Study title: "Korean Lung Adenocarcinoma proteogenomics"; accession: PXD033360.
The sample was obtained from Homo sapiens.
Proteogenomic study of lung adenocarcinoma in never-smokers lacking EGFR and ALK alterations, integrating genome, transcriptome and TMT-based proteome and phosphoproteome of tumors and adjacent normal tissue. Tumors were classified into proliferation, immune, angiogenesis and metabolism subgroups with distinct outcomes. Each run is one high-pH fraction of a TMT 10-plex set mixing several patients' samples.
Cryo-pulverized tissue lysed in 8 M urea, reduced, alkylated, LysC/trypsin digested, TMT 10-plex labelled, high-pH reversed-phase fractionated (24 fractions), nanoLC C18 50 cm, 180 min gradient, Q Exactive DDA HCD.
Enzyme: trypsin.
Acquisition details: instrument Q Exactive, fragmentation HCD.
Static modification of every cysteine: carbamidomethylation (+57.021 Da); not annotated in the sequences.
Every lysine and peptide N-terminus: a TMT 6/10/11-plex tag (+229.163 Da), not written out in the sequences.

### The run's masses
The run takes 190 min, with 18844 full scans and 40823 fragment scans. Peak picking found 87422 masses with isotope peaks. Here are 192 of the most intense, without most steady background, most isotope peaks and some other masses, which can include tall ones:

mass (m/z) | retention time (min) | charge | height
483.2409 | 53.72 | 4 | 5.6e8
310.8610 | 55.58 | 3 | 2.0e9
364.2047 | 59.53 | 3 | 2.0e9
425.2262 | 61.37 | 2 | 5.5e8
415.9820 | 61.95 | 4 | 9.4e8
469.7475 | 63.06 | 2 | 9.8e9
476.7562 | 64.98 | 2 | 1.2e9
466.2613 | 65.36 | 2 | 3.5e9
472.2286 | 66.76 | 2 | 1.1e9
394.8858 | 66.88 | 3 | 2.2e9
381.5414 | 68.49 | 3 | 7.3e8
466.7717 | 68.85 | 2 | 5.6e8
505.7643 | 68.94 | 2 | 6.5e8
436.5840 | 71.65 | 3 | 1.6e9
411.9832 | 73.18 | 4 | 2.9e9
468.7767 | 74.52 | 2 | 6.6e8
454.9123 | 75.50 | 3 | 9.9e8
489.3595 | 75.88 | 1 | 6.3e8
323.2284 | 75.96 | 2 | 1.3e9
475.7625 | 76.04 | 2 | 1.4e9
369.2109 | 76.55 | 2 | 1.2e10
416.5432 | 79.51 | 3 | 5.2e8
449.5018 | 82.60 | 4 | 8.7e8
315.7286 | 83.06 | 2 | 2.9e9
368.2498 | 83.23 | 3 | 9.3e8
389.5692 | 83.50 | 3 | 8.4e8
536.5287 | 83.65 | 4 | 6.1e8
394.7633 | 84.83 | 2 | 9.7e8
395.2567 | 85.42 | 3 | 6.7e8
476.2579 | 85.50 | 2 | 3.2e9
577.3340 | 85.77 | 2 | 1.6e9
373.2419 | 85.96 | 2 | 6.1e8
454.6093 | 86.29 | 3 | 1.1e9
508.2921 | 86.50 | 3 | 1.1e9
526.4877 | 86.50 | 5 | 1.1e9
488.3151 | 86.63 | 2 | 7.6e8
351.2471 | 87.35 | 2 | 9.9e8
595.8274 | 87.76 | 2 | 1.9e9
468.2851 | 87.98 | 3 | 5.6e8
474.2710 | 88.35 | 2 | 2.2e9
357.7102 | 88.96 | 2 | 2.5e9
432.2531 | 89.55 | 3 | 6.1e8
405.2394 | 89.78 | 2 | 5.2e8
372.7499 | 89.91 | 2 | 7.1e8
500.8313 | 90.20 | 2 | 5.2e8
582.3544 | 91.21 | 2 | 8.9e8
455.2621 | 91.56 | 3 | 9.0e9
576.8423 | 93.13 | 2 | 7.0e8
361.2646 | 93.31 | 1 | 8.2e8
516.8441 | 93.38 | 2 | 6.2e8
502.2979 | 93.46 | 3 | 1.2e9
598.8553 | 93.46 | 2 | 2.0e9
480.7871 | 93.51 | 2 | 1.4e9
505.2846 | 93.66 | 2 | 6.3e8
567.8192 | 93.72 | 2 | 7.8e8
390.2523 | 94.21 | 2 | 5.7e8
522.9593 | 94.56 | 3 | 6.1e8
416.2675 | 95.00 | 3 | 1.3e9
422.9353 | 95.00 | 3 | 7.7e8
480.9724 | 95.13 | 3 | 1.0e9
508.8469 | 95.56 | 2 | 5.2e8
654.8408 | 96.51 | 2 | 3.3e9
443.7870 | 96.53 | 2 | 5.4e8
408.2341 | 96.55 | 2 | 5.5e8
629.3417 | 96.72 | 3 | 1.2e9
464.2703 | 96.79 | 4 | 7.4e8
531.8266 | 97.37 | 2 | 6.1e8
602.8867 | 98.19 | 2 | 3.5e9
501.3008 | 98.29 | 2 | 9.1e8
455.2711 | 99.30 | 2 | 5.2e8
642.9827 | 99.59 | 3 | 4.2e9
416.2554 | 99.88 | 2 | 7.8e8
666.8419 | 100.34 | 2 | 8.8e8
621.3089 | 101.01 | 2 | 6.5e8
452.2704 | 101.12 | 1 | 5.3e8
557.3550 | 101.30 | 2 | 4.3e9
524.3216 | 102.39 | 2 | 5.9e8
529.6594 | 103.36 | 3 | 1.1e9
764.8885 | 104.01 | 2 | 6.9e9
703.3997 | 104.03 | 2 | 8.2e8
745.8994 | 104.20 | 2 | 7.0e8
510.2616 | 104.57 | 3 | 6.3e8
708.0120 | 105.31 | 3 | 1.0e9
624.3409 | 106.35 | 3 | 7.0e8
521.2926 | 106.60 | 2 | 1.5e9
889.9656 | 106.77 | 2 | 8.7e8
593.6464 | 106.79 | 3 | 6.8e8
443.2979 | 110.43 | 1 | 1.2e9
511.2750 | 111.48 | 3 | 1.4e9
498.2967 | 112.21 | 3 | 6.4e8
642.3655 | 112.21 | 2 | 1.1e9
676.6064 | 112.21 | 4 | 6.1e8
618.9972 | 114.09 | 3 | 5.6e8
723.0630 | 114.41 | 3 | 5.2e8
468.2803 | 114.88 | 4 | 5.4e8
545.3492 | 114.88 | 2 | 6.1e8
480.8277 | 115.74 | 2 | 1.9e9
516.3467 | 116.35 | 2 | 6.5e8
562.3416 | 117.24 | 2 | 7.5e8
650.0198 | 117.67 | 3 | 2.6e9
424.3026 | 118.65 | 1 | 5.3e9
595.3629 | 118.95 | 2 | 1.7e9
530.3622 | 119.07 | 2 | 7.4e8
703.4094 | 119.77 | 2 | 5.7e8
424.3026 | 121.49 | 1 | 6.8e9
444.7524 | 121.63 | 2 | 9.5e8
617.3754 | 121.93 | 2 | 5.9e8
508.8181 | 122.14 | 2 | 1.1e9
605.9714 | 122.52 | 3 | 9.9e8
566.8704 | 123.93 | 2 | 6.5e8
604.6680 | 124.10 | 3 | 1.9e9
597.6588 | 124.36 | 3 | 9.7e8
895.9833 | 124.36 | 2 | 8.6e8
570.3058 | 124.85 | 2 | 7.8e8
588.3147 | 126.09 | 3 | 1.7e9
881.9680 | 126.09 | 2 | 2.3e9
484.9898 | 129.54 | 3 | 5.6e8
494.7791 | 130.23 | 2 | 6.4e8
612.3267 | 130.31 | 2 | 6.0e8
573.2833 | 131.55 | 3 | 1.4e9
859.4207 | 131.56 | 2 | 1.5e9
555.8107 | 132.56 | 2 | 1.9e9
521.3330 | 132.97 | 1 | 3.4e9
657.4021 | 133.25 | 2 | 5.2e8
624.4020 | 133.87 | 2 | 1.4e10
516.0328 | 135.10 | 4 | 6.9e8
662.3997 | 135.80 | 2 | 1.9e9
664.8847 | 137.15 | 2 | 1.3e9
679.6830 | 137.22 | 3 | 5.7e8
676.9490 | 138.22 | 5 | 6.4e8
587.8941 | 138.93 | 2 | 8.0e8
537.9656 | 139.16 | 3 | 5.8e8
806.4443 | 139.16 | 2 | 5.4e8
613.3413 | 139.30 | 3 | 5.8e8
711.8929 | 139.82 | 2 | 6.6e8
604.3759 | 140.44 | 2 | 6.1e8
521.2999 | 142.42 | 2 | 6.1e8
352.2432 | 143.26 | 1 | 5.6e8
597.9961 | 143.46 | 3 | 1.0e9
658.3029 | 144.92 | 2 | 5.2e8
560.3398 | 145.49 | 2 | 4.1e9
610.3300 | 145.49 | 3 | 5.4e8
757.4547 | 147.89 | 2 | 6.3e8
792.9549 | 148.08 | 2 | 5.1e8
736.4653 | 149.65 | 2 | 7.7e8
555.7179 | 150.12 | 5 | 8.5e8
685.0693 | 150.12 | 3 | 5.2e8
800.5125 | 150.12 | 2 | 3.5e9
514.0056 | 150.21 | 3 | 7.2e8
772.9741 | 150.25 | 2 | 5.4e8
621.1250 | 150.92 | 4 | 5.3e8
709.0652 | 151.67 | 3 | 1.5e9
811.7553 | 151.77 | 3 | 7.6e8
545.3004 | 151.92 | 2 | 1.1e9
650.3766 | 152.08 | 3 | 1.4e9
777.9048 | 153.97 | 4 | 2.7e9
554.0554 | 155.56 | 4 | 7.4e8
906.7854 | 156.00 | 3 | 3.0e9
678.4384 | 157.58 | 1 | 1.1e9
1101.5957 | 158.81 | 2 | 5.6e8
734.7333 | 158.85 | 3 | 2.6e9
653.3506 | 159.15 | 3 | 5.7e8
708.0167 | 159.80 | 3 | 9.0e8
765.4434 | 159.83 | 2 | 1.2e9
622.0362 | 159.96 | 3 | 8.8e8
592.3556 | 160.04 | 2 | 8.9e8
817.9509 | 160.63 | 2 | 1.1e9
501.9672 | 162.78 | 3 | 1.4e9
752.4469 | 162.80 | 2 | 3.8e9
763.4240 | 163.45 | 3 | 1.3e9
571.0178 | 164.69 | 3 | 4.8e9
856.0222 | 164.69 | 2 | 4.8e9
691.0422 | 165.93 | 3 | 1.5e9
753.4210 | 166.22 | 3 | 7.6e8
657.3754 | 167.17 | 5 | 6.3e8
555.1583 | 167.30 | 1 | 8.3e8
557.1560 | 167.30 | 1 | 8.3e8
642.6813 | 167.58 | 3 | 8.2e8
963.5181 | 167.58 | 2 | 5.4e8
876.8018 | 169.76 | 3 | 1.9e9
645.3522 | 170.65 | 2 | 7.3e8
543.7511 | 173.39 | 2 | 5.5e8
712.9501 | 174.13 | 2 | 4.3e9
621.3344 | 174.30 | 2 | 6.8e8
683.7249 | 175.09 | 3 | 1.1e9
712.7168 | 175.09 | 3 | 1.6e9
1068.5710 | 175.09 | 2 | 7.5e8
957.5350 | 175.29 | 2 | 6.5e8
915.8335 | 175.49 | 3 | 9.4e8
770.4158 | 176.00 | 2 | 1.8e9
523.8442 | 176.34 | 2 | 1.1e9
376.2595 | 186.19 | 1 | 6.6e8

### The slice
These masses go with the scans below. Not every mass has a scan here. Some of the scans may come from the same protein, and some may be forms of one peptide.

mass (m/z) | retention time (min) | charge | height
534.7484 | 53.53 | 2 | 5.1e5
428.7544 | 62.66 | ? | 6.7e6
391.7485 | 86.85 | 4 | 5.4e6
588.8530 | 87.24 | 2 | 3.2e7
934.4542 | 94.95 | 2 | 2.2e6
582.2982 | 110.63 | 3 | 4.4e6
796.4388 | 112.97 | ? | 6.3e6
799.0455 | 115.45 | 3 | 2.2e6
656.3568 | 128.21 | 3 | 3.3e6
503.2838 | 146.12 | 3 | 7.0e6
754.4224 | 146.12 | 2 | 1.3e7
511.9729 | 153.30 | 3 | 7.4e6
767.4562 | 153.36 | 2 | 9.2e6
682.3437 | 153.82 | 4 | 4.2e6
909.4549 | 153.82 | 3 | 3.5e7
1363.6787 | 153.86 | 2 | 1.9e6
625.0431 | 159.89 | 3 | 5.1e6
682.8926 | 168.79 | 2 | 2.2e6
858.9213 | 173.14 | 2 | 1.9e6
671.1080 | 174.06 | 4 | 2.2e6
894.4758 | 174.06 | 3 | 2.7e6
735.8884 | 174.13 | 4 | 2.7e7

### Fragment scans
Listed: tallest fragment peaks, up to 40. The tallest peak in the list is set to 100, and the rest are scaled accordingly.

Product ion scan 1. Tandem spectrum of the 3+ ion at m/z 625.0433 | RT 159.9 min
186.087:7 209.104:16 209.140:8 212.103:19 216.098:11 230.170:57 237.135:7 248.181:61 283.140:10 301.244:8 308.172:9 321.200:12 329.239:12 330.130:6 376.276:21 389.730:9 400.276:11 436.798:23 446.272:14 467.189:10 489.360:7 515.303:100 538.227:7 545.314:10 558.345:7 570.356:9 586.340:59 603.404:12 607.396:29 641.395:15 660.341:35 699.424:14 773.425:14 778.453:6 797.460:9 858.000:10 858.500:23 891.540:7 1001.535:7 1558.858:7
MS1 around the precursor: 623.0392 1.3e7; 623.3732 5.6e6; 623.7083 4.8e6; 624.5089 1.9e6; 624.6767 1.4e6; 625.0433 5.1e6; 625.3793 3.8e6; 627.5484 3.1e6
Marked peaks: 376.276 [y1], 489.360 [y2], 603.404 [y3], 436.798 [y5++], 607.396 [y8++], 545.314 [b3], 660.341 [b4], 773.425 [b5], 1001.535 [b7], 230.170 [intact tag]
Rank 1: SVEDLLDRINLK
Confidence: very high, 98%
Source protein: SAM and SH3 domain-containing protein 1 (SASH1, O94885)

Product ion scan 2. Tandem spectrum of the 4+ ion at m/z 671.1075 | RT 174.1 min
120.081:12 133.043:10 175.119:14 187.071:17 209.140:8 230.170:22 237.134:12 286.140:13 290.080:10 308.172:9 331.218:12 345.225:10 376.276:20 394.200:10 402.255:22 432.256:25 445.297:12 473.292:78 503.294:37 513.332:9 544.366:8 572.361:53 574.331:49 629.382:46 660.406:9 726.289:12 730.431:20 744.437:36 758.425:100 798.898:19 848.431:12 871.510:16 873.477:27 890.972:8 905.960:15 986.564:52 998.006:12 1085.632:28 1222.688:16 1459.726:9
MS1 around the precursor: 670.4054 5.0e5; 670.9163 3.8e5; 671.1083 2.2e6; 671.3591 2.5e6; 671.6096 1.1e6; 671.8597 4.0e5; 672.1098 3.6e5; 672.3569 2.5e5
Marked peaks: 175.119 [y1], 345.225 [y3], 432.256 [y4], 503.294 [y5], 574.331 [y6], 744.437 [y8], 873.477 [y9], 986.564 [y10], 1085.632 [y11], 1222.688 [y12], 905.960 [y17++], 331.218 [b1], 402.255 [b2], 473.292 [b3], 572.361 [b4], 629.382 [b5], 758.425 [b6], 871.510 [b7], 1459.726 [b12], 798.898 [b13++], 848.431 [b14++], 998.006 [b17++], 445.297 [a3], 544.366 [a4], 730.431 [a6], 187.071 [internal GE], 209.140 [internal HV-CO], 237.134 [internal HV], 286.140 [internal VGE], 290.080 [internal CE], 308.172 [internal GLH], 133.043 [imm C(cam)], 230.170 [intact tag]
Rank 1: TAAVGEICEEGLHVLEGLAASGLR
Confidence: very high, 99%
Source protein: tRNA (guanine(26)-N(2))-dimethyltransferase (TRMT1, Q9NXH9)

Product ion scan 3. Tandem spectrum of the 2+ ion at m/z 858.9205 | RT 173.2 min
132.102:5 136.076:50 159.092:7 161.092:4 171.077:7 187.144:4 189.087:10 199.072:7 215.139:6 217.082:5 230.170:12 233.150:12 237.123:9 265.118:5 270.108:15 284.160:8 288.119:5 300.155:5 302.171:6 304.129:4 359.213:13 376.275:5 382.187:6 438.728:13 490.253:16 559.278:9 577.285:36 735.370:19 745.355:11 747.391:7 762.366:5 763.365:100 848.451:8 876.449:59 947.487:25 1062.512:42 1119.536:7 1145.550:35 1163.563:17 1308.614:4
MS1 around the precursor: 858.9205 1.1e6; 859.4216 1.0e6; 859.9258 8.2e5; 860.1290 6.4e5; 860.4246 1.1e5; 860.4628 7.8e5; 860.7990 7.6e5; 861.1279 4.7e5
Marked peaks: 132.102 [y1], 233.150 [y2], 359.213 [b1], 490.253 [b2], 577.285 [b3], 763.365 [b4], 876.449 [b5], 947.487 [b6], 1062.512 [b7], 1163.563 [b8], 215.139 [y2-H2O], 302.171 [y3-H2O], 559.278 [b3-H2O], 745.355 [b4-H2O], 1145.550 [b8-H2O], 1308.614 [b9-H2O], 735.370 [a4], 848.451 [a5], 161.092 [internal ST-CO], 171.077 [internal ST-H2O], 189.087 [internal ST], 199.072 [internal DT-H2O], 217.082 [internal DT], 237.123 [internal TY-CO], 265.118 [internal TY], 270.108 [internal ADT-H2O], 288.119 [internal ADT], 300.155 [internal IAD], 136.076 [imm Y], 159.092 [imm W], 230.170 [intact tag]
Rank 1: EMSWIADTYASTI
Confidence: very high, 99%
Source protein: Glutamate dehydrogenase 1, mitochondrial (GLUD1, P00367) (or a close relative)

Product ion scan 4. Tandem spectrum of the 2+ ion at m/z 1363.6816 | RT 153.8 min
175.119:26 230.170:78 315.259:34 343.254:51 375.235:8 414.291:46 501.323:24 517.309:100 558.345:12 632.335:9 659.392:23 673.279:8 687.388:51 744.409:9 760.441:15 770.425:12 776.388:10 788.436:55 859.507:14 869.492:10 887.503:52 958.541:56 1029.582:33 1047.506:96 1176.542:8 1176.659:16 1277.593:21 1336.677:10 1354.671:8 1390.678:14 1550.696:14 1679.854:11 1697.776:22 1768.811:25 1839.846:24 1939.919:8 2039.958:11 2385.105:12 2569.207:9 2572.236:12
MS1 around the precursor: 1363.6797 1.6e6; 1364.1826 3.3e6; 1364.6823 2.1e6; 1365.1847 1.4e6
Marked peaks: 175.119 [y1], 375.235 [y3], 517.309 [y5], 632.335 [y6], 776.388 [y8], 1047.506 [y11], 1176.542 [y12], 1277.593 [y13], 1390.678 [y14], 1697.776 [y16], 1768.811 [y17], 1839.846 [y18], 2039.958 [y20], 343.254 [b1], 414.291 [b2], 501.323 [b3], 558.345 [b4], 687.388 [b5], 788.436 [b6], 887.503 [b7], 958.541 [b8], 1029.582 [b9], 1336.677 [b11], 1679.854 [b14], 770.425 [b6-H2O], 869.492 [b7-H2O], 315.259 [a1], 659.392 [a5], 760.441 [a6], 859.507 [a7], 1354.671 [precursor-H2O++], 230.170 [intact tag]
Rank 1: LASGETVAAFCLTEPSSGSDAASIR
Confidence: very high, 99%
Source protein: Very long-chain specific acyl-CoA dehydrogenase, mitochondrial (ACADVL, P49748)

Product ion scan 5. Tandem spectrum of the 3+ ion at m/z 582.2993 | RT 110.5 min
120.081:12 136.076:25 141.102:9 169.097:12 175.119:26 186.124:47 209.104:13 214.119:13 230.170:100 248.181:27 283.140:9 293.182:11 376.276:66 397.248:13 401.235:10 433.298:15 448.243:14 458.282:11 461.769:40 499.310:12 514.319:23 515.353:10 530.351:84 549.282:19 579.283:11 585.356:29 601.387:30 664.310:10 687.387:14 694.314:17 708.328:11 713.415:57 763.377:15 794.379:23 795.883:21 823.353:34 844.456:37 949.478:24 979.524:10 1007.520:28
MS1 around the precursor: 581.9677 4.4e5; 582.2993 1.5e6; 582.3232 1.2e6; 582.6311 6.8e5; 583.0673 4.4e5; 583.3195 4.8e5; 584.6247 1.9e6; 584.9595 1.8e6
Marked peaks: 376.276 [y1], 397.248 [y4++], 461.769 [y5++], 448.243 [b2], 579.283 [b3], 708.328 [b4], 823.353 [b5], 515.353 [y2-NH3], 120.081 [imm F], 230.170 [intact tag]
Rank 1: MSMEDENFRK
Confidence: very high, 99%
Source protein: Zinc finger CCCH domain-containing protein 14 (ZC3H14, Q6PJT7)

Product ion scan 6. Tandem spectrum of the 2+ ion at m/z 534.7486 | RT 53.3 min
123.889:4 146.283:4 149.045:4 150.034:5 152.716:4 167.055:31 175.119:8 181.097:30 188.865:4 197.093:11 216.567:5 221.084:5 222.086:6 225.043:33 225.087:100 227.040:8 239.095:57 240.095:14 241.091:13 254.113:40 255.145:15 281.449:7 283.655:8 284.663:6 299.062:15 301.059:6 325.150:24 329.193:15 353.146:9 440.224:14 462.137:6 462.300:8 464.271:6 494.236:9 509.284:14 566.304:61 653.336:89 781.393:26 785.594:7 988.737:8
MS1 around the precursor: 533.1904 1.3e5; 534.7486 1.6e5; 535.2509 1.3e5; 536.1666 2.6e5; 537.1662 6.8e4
Marked peaks: none
Rank 1: unknown

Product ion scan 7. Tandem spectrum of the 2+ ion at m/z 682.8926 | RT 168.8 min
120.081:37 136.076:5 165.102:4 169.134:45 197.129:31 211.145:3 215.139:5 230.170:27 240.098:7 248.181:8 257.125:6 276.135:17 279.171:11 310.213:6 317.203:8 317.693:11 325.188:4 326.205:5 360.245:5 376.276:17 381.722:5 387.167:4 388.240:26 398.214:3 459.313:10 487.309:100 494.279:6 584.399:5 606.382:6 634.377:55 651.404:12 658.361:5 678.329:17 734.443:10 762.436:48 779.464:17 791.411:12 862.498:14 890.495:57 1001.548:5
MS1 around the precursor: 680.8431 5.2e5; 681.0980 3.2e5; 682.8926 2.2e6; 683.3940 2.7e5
Marked peaks: 279.171 [y2], 317.203 [b1], 388.240 [b2], 487.309 [b3], 634.377 [b4], 762.436 [b5], 890.495 [b6], 360.245 [a2], 459.313 [a3], 606.382 [a4], 734.443 [a5], 862.498 [a6], 169.134 [internal PV-CO], 197.129 [internal PV], 257.125 [internal QQ], 276.135 [internal FQ], 310.213 [internal PVI], 325.188 [internal QPV], 120.081 [imm F], 230.170 [intact tag]
Rank 1: SAVFQQPVIF
Confidence: very high, 99%
Source protein: Protein argonaute-1 (AGO1, Q9UL18)

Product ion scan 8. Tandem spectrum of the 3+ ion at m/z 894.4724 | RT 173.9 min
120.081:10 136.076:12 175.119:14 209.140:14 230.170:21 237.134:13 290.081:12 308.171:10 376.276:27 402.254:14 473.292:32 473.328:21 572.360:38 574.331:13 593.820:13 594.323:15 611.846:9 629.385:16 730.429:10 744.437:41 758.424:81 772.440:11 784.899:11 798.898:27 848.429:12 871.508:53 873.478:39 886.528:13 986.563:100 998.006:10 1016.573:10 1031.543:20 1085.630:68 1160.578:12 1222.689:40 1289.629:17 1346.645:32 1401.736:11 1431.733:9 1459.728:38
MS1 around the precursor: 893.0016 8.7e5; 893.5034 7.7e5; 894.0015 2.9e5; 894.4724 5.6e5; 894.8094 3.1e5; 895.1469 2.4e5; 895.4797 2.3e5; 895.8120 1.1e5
The same neutral mass as scan 2, at another charge and at about the same time. The peaks in common include that scan's b17++, y1, y6, y8, y9, y10, y11 and y12.
Marked peaks: 175.119 [y1], 574.331 [y6], 744.437 [y8], 873.478 [y9], 986.563 [y10], 1085.630 [y11], 1222.689 [y12], 611.846 [y12++], 402.254 [b2], 473.292 [b3], 572.360 [b4], 629.385 [b5], 758.424 [b6], 871.508 [b7], 1031.543 [b8], 1160.578 [b9], 1289.629 [b10], 1346.645 [b11], 1459.728 [b12], 798.898 [b13++], 848.429 [b14++], 998.006 [b17++], 730.429 [a6], 1431.733 [a12], 209.140 [internal HV-CO], 237.134 [internal HV], 290.081 [internal CE], 308.171 [internal GLH], 230.170 [intact tag]
Rank 1: TAAVGEICEEGLHVLEGLAASGLR
Confidence: very high, 99%
Source protein: tRNA (guanine(26)-N(2))-dimethyltransferase (TRMT1, Q9NXH9)

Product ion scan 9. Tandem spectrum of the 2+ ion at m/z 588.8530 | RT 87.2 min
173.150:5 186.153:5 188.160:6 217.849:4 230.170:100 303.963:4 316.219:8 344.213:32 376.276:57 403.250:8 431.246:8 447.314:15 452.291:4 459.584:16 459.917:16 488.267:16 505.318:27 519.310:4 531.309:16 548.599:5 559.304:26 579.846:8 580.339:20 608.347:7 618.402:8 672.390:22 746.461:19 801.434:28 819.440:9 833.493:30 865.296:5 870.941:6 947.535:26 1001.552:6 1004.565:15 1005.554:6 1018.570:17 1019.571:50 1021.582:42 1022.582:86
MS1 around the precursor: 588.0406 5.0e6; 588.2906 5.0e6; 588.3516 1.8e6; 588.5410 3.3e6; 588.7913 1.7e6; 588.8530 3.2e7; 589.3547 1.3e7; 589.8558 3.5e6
Marked peaks: 376.276 [y1], 505.318 [y2], 618.402 [y3], 746.461 [y5], 833.493 [y6], 344.213 [b1], 431.246 [b2], 488.267 [b3], 559.304 [b4], 672.390 [b5], 801.434 [b6], 316.219 [a1], 403.250 [a2], 531.309 [a4], 579.846 [precursor-H2O++], 580.339 [precursor-NH3++], 230.170 [intact tag]
Rank 1: NSGALEK
Confidence: very high, 99%
Source protein: Heme oxygenase 2 (HMOX2, P30519)

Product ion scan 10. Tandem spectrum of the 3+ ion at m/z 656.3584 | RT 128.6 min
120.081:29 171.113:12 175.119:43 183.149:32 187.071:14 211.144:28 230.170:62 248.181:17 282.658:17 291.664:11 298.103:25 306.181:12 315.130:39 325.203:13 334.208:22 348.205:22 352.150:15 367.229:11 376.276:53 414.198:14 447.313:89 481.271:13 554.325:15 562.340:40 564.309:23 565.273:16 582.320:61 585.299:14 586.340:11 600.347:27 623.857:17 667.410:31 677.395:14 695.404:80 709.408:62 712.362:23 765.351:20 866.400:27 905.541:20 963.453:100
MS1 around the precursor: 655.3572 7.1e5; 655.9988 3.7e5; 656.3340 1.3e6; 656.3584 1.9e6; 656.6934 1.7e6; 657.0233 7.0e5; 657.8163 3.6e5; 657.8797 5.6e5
Marked peaks: 175.119 [y1], 565.273 [y4], 765.351 [y6], 866.400 [y7], 963.453 [y8], 367.229 [b1], 481.271 [b3], 582.320 [b4], 291.664 [b4++], 695.404 [b5], 348.205 [b5++], 905.541 [b7], 564.309 [b4-H2O], 282.658 [b4-H2O++], 677.395 [b5-H2O], 554.325 [a4], 667.410 [a5], 183.149 [internal IP-CO], 211.144 [internal IP], 120.081 [imm F], 230.170 [intact tag]
Rank 1: HGGTIPIVPTAEFQDR
Confidence: very high, 99%
Source protein: Glutamate dehydrogenase 1, mitochondrial (GLUD1, P00367)

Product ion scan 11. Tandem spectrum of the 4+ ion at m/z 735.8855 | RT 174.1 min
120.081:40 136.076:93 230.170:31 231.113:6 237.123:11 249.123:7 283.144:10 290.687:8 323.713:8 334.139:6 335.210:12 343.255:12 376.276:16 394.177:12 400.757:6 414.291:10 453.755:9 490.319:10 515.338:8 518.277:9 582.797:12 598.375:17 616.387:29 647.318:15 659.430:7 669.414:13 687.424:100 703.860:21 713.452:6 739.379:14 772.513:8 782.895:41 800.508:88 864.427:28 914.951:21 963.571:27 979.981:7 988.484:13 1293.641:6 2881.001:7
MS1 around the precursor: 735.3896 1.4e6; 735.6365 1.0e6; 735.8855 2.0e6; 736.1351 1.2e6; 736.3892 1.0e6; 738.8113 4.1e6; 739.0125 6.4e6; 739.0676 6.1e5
Marked peaks: 376.276 [y1], 490.319 [y2], 323.713 [y3++], 453.755 [y5++], 518.277 [y6++], 582.797 [y7++], 1293.641 [y8], 647.318 [y8++], 703.860 [y9++], 739.379 [y10++], 782.895 [y11++], 864.427 [y12++], 914.951 [y13++], 988.484 [y14++], 343.255 [b1], 414.291 [b2], 515.338 [b3], 616.387 [b4], 687.424 [b5], 800.508 [b6], 963.571 [b7], 598.375 [b4-H2O], 669.414 [b5-H2O], 659.430 [a5], 772.513 [a6], 231.113 [internal FT-H2O], 249.123 [internal FT], 120.081 [imm F], 136.076 [imm Y], 230.170 [intact tag]
Rank 1: LATTALYFTYSALEEEMERNK as its M+2 isotope
Confidence: very high, 99%
Source protein: Heme oxygenase 2 (HMOX2, P30519)

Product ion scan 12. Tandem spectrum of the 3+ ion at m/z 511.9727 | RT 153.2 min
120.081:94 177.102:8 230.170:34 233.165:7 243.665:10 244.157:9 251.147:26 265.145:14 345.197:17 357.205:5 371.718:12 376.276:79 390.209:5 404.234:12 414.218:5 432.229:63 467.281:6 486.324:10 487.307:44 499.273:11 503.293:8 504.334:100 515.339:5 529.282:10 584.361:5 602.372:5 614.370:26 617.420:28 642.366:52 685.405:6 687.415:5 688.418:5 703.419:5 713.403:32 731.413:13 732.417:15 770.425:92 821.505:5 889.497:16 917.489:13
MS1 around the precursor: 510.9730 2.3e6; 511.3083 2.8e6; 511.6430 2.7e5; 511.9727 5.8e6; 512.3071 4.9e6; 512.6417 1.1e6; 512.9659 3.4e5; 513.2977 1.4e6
Marked peaks: 376.276 [y1], 504.334 [y2], 617.420 [y3], 821.505 [y5], 345.197 [b1], 432.229 [b2], 529.282 [b3], 642.366 [b4], 713.403 [b5], 770.425 [b6], 917.489 [b7], 486.324 [y2-H2O], 487.307 [y2-NH3], 244.157 [y2-NH3++], 414.218 [b2-H2O], 404.234 [a2], 614.370 [a4], 685.405 [a5], 889.497 [a7], 120.081 [imm F], 230.170 [intact tag]
Rank 1: DSPIAGFLQK
Confidence: very high, 99%
Source protein: Methylmalonyl-CoA epimerase, mitochondrial (MCEE, Q96PE7)

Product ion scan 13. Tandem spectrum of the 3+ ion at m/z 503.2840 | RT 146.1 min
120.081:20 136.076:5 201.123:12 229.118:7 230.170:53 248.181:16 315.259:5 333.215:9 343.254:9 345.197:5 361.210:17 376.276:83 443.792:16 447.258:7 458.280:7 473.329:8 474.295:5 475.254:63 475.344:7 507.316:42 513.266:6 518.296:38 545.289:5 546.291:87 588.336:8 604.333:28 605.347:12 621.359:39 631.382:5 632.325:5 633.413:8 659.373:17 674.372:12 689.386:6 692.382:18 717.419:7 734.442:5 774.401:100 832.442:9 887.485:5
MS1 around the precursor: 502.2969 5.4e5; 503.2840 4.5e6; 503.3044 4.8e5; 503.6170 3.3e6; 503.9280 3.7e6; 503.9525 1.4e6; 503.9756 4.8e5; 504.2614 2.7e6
Marked peaks: 376.276 [y1], 507.316 [y2], 621.359 [y3], 734.442 [y4], 361.210 [b1], 475.254 [b2], 546.291 [b3], 659.373 [b4], 774.401 [b5], 887.485 [b6], 604.333 [y3-NH3], 717.419 [y4-NH3], 832.442 [y5-NH3], 333.215 [a1], 447.258 [a2], 518.296 [a3], 631.382 [a4], 201.123 [internal LD-CO], 229.118 [internal LD], 230.170 [intact tag]
Rank 1: MNALDLNMK
Confidence: very high, 99%
Source protein: Heme oxygenase 2 (HMOX2, P30519)

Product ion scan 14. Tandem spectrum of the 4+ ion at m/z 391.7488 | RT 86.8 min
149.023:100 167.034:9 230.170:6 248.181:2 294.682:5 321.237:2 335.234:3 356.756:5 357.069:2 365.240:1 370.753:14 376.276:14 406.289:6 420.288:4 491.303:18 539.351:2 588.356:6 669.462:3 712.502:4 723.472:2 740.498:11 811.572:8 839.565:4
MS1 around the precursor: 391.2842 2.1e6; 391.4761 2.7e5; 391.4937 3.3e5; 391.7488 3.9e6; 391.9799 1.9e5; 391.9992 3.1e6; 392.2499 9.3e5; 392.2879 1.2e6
Marked peaks: 376.276 [y1], 491.303 [y2], 588.356 [y3], 294.682 [y3++], 669.462 [b4], 335.234 [b4++], 740.498 [b5], 370.753 [b5++], 839.565 [b6], 420.288 [b6++], 539.351 [b3-NH3], 723.472 [b5-NH3], 712.502 [a5], 811.572 [a6], 230.170 [intact tag]
Rank 1: RAVLAVHPDK
Confidence: very high, 99%
Source protein: Cyclin-G-associated kinase (GAK, O14976)

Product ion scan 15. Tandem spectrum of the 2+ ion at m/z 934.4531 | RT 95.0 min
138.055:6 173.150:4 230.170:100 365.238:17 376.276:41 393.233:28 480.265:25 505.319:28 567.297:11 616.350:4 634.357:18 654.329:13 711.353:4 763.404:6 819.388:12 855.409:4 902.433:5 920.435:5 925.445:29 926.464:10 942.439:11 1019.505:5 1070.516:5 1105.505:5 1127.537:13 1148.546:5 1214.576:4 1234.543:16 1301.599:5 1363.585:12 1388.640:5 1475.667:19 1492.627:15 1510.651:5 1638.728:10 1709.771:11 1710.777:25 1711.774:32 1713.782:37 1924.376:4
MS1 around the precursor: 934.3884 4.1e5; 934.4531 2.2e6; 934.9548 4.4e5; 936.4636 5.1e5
Marked peaks: 376.276 [y1], 505.319 [y2], 634.357 [y3], 763.404 [y4], 926.464 [y5], 1070.516 [y7], 1127.537 [y8], 1214.576 [y9], 1301.599 [y10], 1388.640 [y11], 1475.667 [y12], 393.233 [b1], 480.265 [b2], 567.297 [b3], 654.329 [b4], 855.409 [b7], 942.439 [b8], 1105.505 [b9], 1234.543 [b10], 1363.585 [b11], 1492.627 [b12], 616.350 [y3-H2O], 365.238 [a1], 925.445 [precursor-H2O++], 230.170 [intact tag]
Rank 1: YSSSSGGSYEEEK
Confidence: very high, 99%
Source protein: Protein furry homolog-like (FRYL, O94915)

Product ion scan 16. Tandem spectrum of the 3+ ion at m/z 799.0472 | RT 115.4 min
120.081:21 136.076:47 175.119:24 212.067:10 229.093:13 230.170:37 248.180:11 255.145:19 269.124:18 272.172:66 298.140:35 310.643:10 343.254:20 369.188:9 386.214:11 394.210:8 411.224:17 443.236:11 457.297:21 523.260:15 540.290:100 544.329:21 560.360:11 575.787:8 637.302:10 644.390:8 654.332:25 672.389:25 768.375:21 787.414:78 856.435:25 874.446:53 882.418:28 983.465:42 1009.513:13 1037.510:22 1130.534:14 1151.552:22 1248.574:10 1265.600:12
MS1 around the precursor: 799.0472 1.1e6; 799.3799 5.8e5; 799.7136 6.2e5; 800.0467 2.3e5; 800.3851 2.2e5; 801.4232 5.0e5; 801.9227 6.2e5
Marked peaks: 175.119 [y1], 272.172 [y2], 386.214 [y3], 443.236 [y4], 540.290 [y5], 654.332 [y6], 768.375 [y7], 882.418 [y8], 983.465 [y9], 1130.534 [y10], 343.254 [b1], 457.297 [b2], 544.329 [b3], 672.389 [b4], 787.414 [b5], 874.446 [b6], 1037.510 [b7], 1151.552 [b8], 1265.600 [b9], 255.145 [y2-NH3], 369.188 [y3-NH3], 523.260 [y5-NH3], 637.302 [y6-NH3], 856.435 [b6-H2O], 1248.574 [b9-NH3], 644.390 [a4], 1009.513 [a7], 229.093 [internal NN], 269.124 [internal NPG], 120.081 [imm F], 136.076 [imm Y], 230.170 [intact tag]
Rank 1: LNSQDSYNNFTNNNPGNPR
Confidence: very high, 99%
Source protein: BCAS3 microtubule associated cell migration factor (BCAS3, Q9H6U6)

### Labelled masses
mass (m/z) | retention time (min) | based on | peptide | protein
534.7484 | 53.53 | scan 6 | unknown | -
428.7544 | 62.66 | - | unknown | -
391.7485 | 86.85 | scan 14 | RAVLAVHPDK | GAK
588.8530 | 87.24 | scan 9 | NSGALEK | HMOX2
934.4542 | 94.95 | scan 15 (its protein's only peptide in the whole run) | YSSSSGGSYEEEK | FRYL (rests on one peptide)
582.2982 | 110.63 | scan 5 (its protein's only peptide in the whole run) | MSMEDENFRK | ZC3H14 (rests on one peptide)
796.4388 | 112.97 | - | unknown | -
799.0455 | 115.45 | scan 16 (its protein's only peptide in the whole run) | LNSQDSYNNFTNNNPGNPR | BCAS3 (rests on one peptide)
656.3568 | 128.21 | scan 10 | HGGTIPIVPTAEFQDR | GLUD1
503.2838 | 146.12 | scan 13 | MNALDLNMK | HMOX2
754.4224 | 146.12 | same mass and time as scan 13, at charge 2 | MNALDLNMK | HMOX2
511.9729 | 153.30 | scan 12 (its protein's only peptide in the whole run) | DSPIAGFLQK | MCEE (rests on one peptide)
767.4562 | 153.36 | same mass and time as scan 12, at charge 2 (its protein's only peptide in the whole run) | DSPIAGFLQK | MCEE (rests on one peptide)
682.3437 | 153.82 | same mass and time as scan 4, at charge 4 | LASGETVAAFCLTEPSSGSDAASIR | ACADVL
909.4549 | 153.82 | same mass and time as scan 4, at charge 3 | LASGETVAAFCLTEPSSGSDAASIR | ACADVL
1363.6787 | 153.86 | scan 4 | LASGETVAAFCLTEPSSGSDAASIR | ACADVL
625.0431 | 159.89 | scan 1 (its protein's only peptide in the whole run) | SVEDLLDRINLK | SASH1 (rests on one peptide)
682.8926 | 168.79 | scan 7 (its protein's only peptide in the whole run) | SAVFQQPVIF | AGO1 (rests on one peptide)
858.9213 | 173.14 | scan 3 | EMSWIADTYASTI | GLUD1 (or a close relative)
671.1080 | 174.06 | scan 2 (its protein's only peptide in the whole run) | TAAVGEICEEGLHVLEGLAASGLR | TRMT1 (rests on one peptide)
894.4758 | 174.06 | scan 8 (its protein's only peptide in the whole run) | TAAVGEICEEGLHVLEGLAASGLR | TRMT1 (rests on one peptide)
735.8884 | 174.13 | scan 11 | LATTALYFTYSALEEEMERNK as its M+2 isotope | HMOX2

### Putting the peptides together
- Scans 3 and 10: 2 peptides of Glutamate dehydrogenase 1, mitochondrial (GLUD1, P00367). These scans cover residues 232-244 and 481-496 of its 558 residues. 1 of the peptides could also come from a close relative.
- Scans 9, 11 and 13: 3 peptides of Heme oxygenase 2 (HMOX2, P30519). These scans cover residues 18-24, 69-89 and 206-214 of its 316 residues.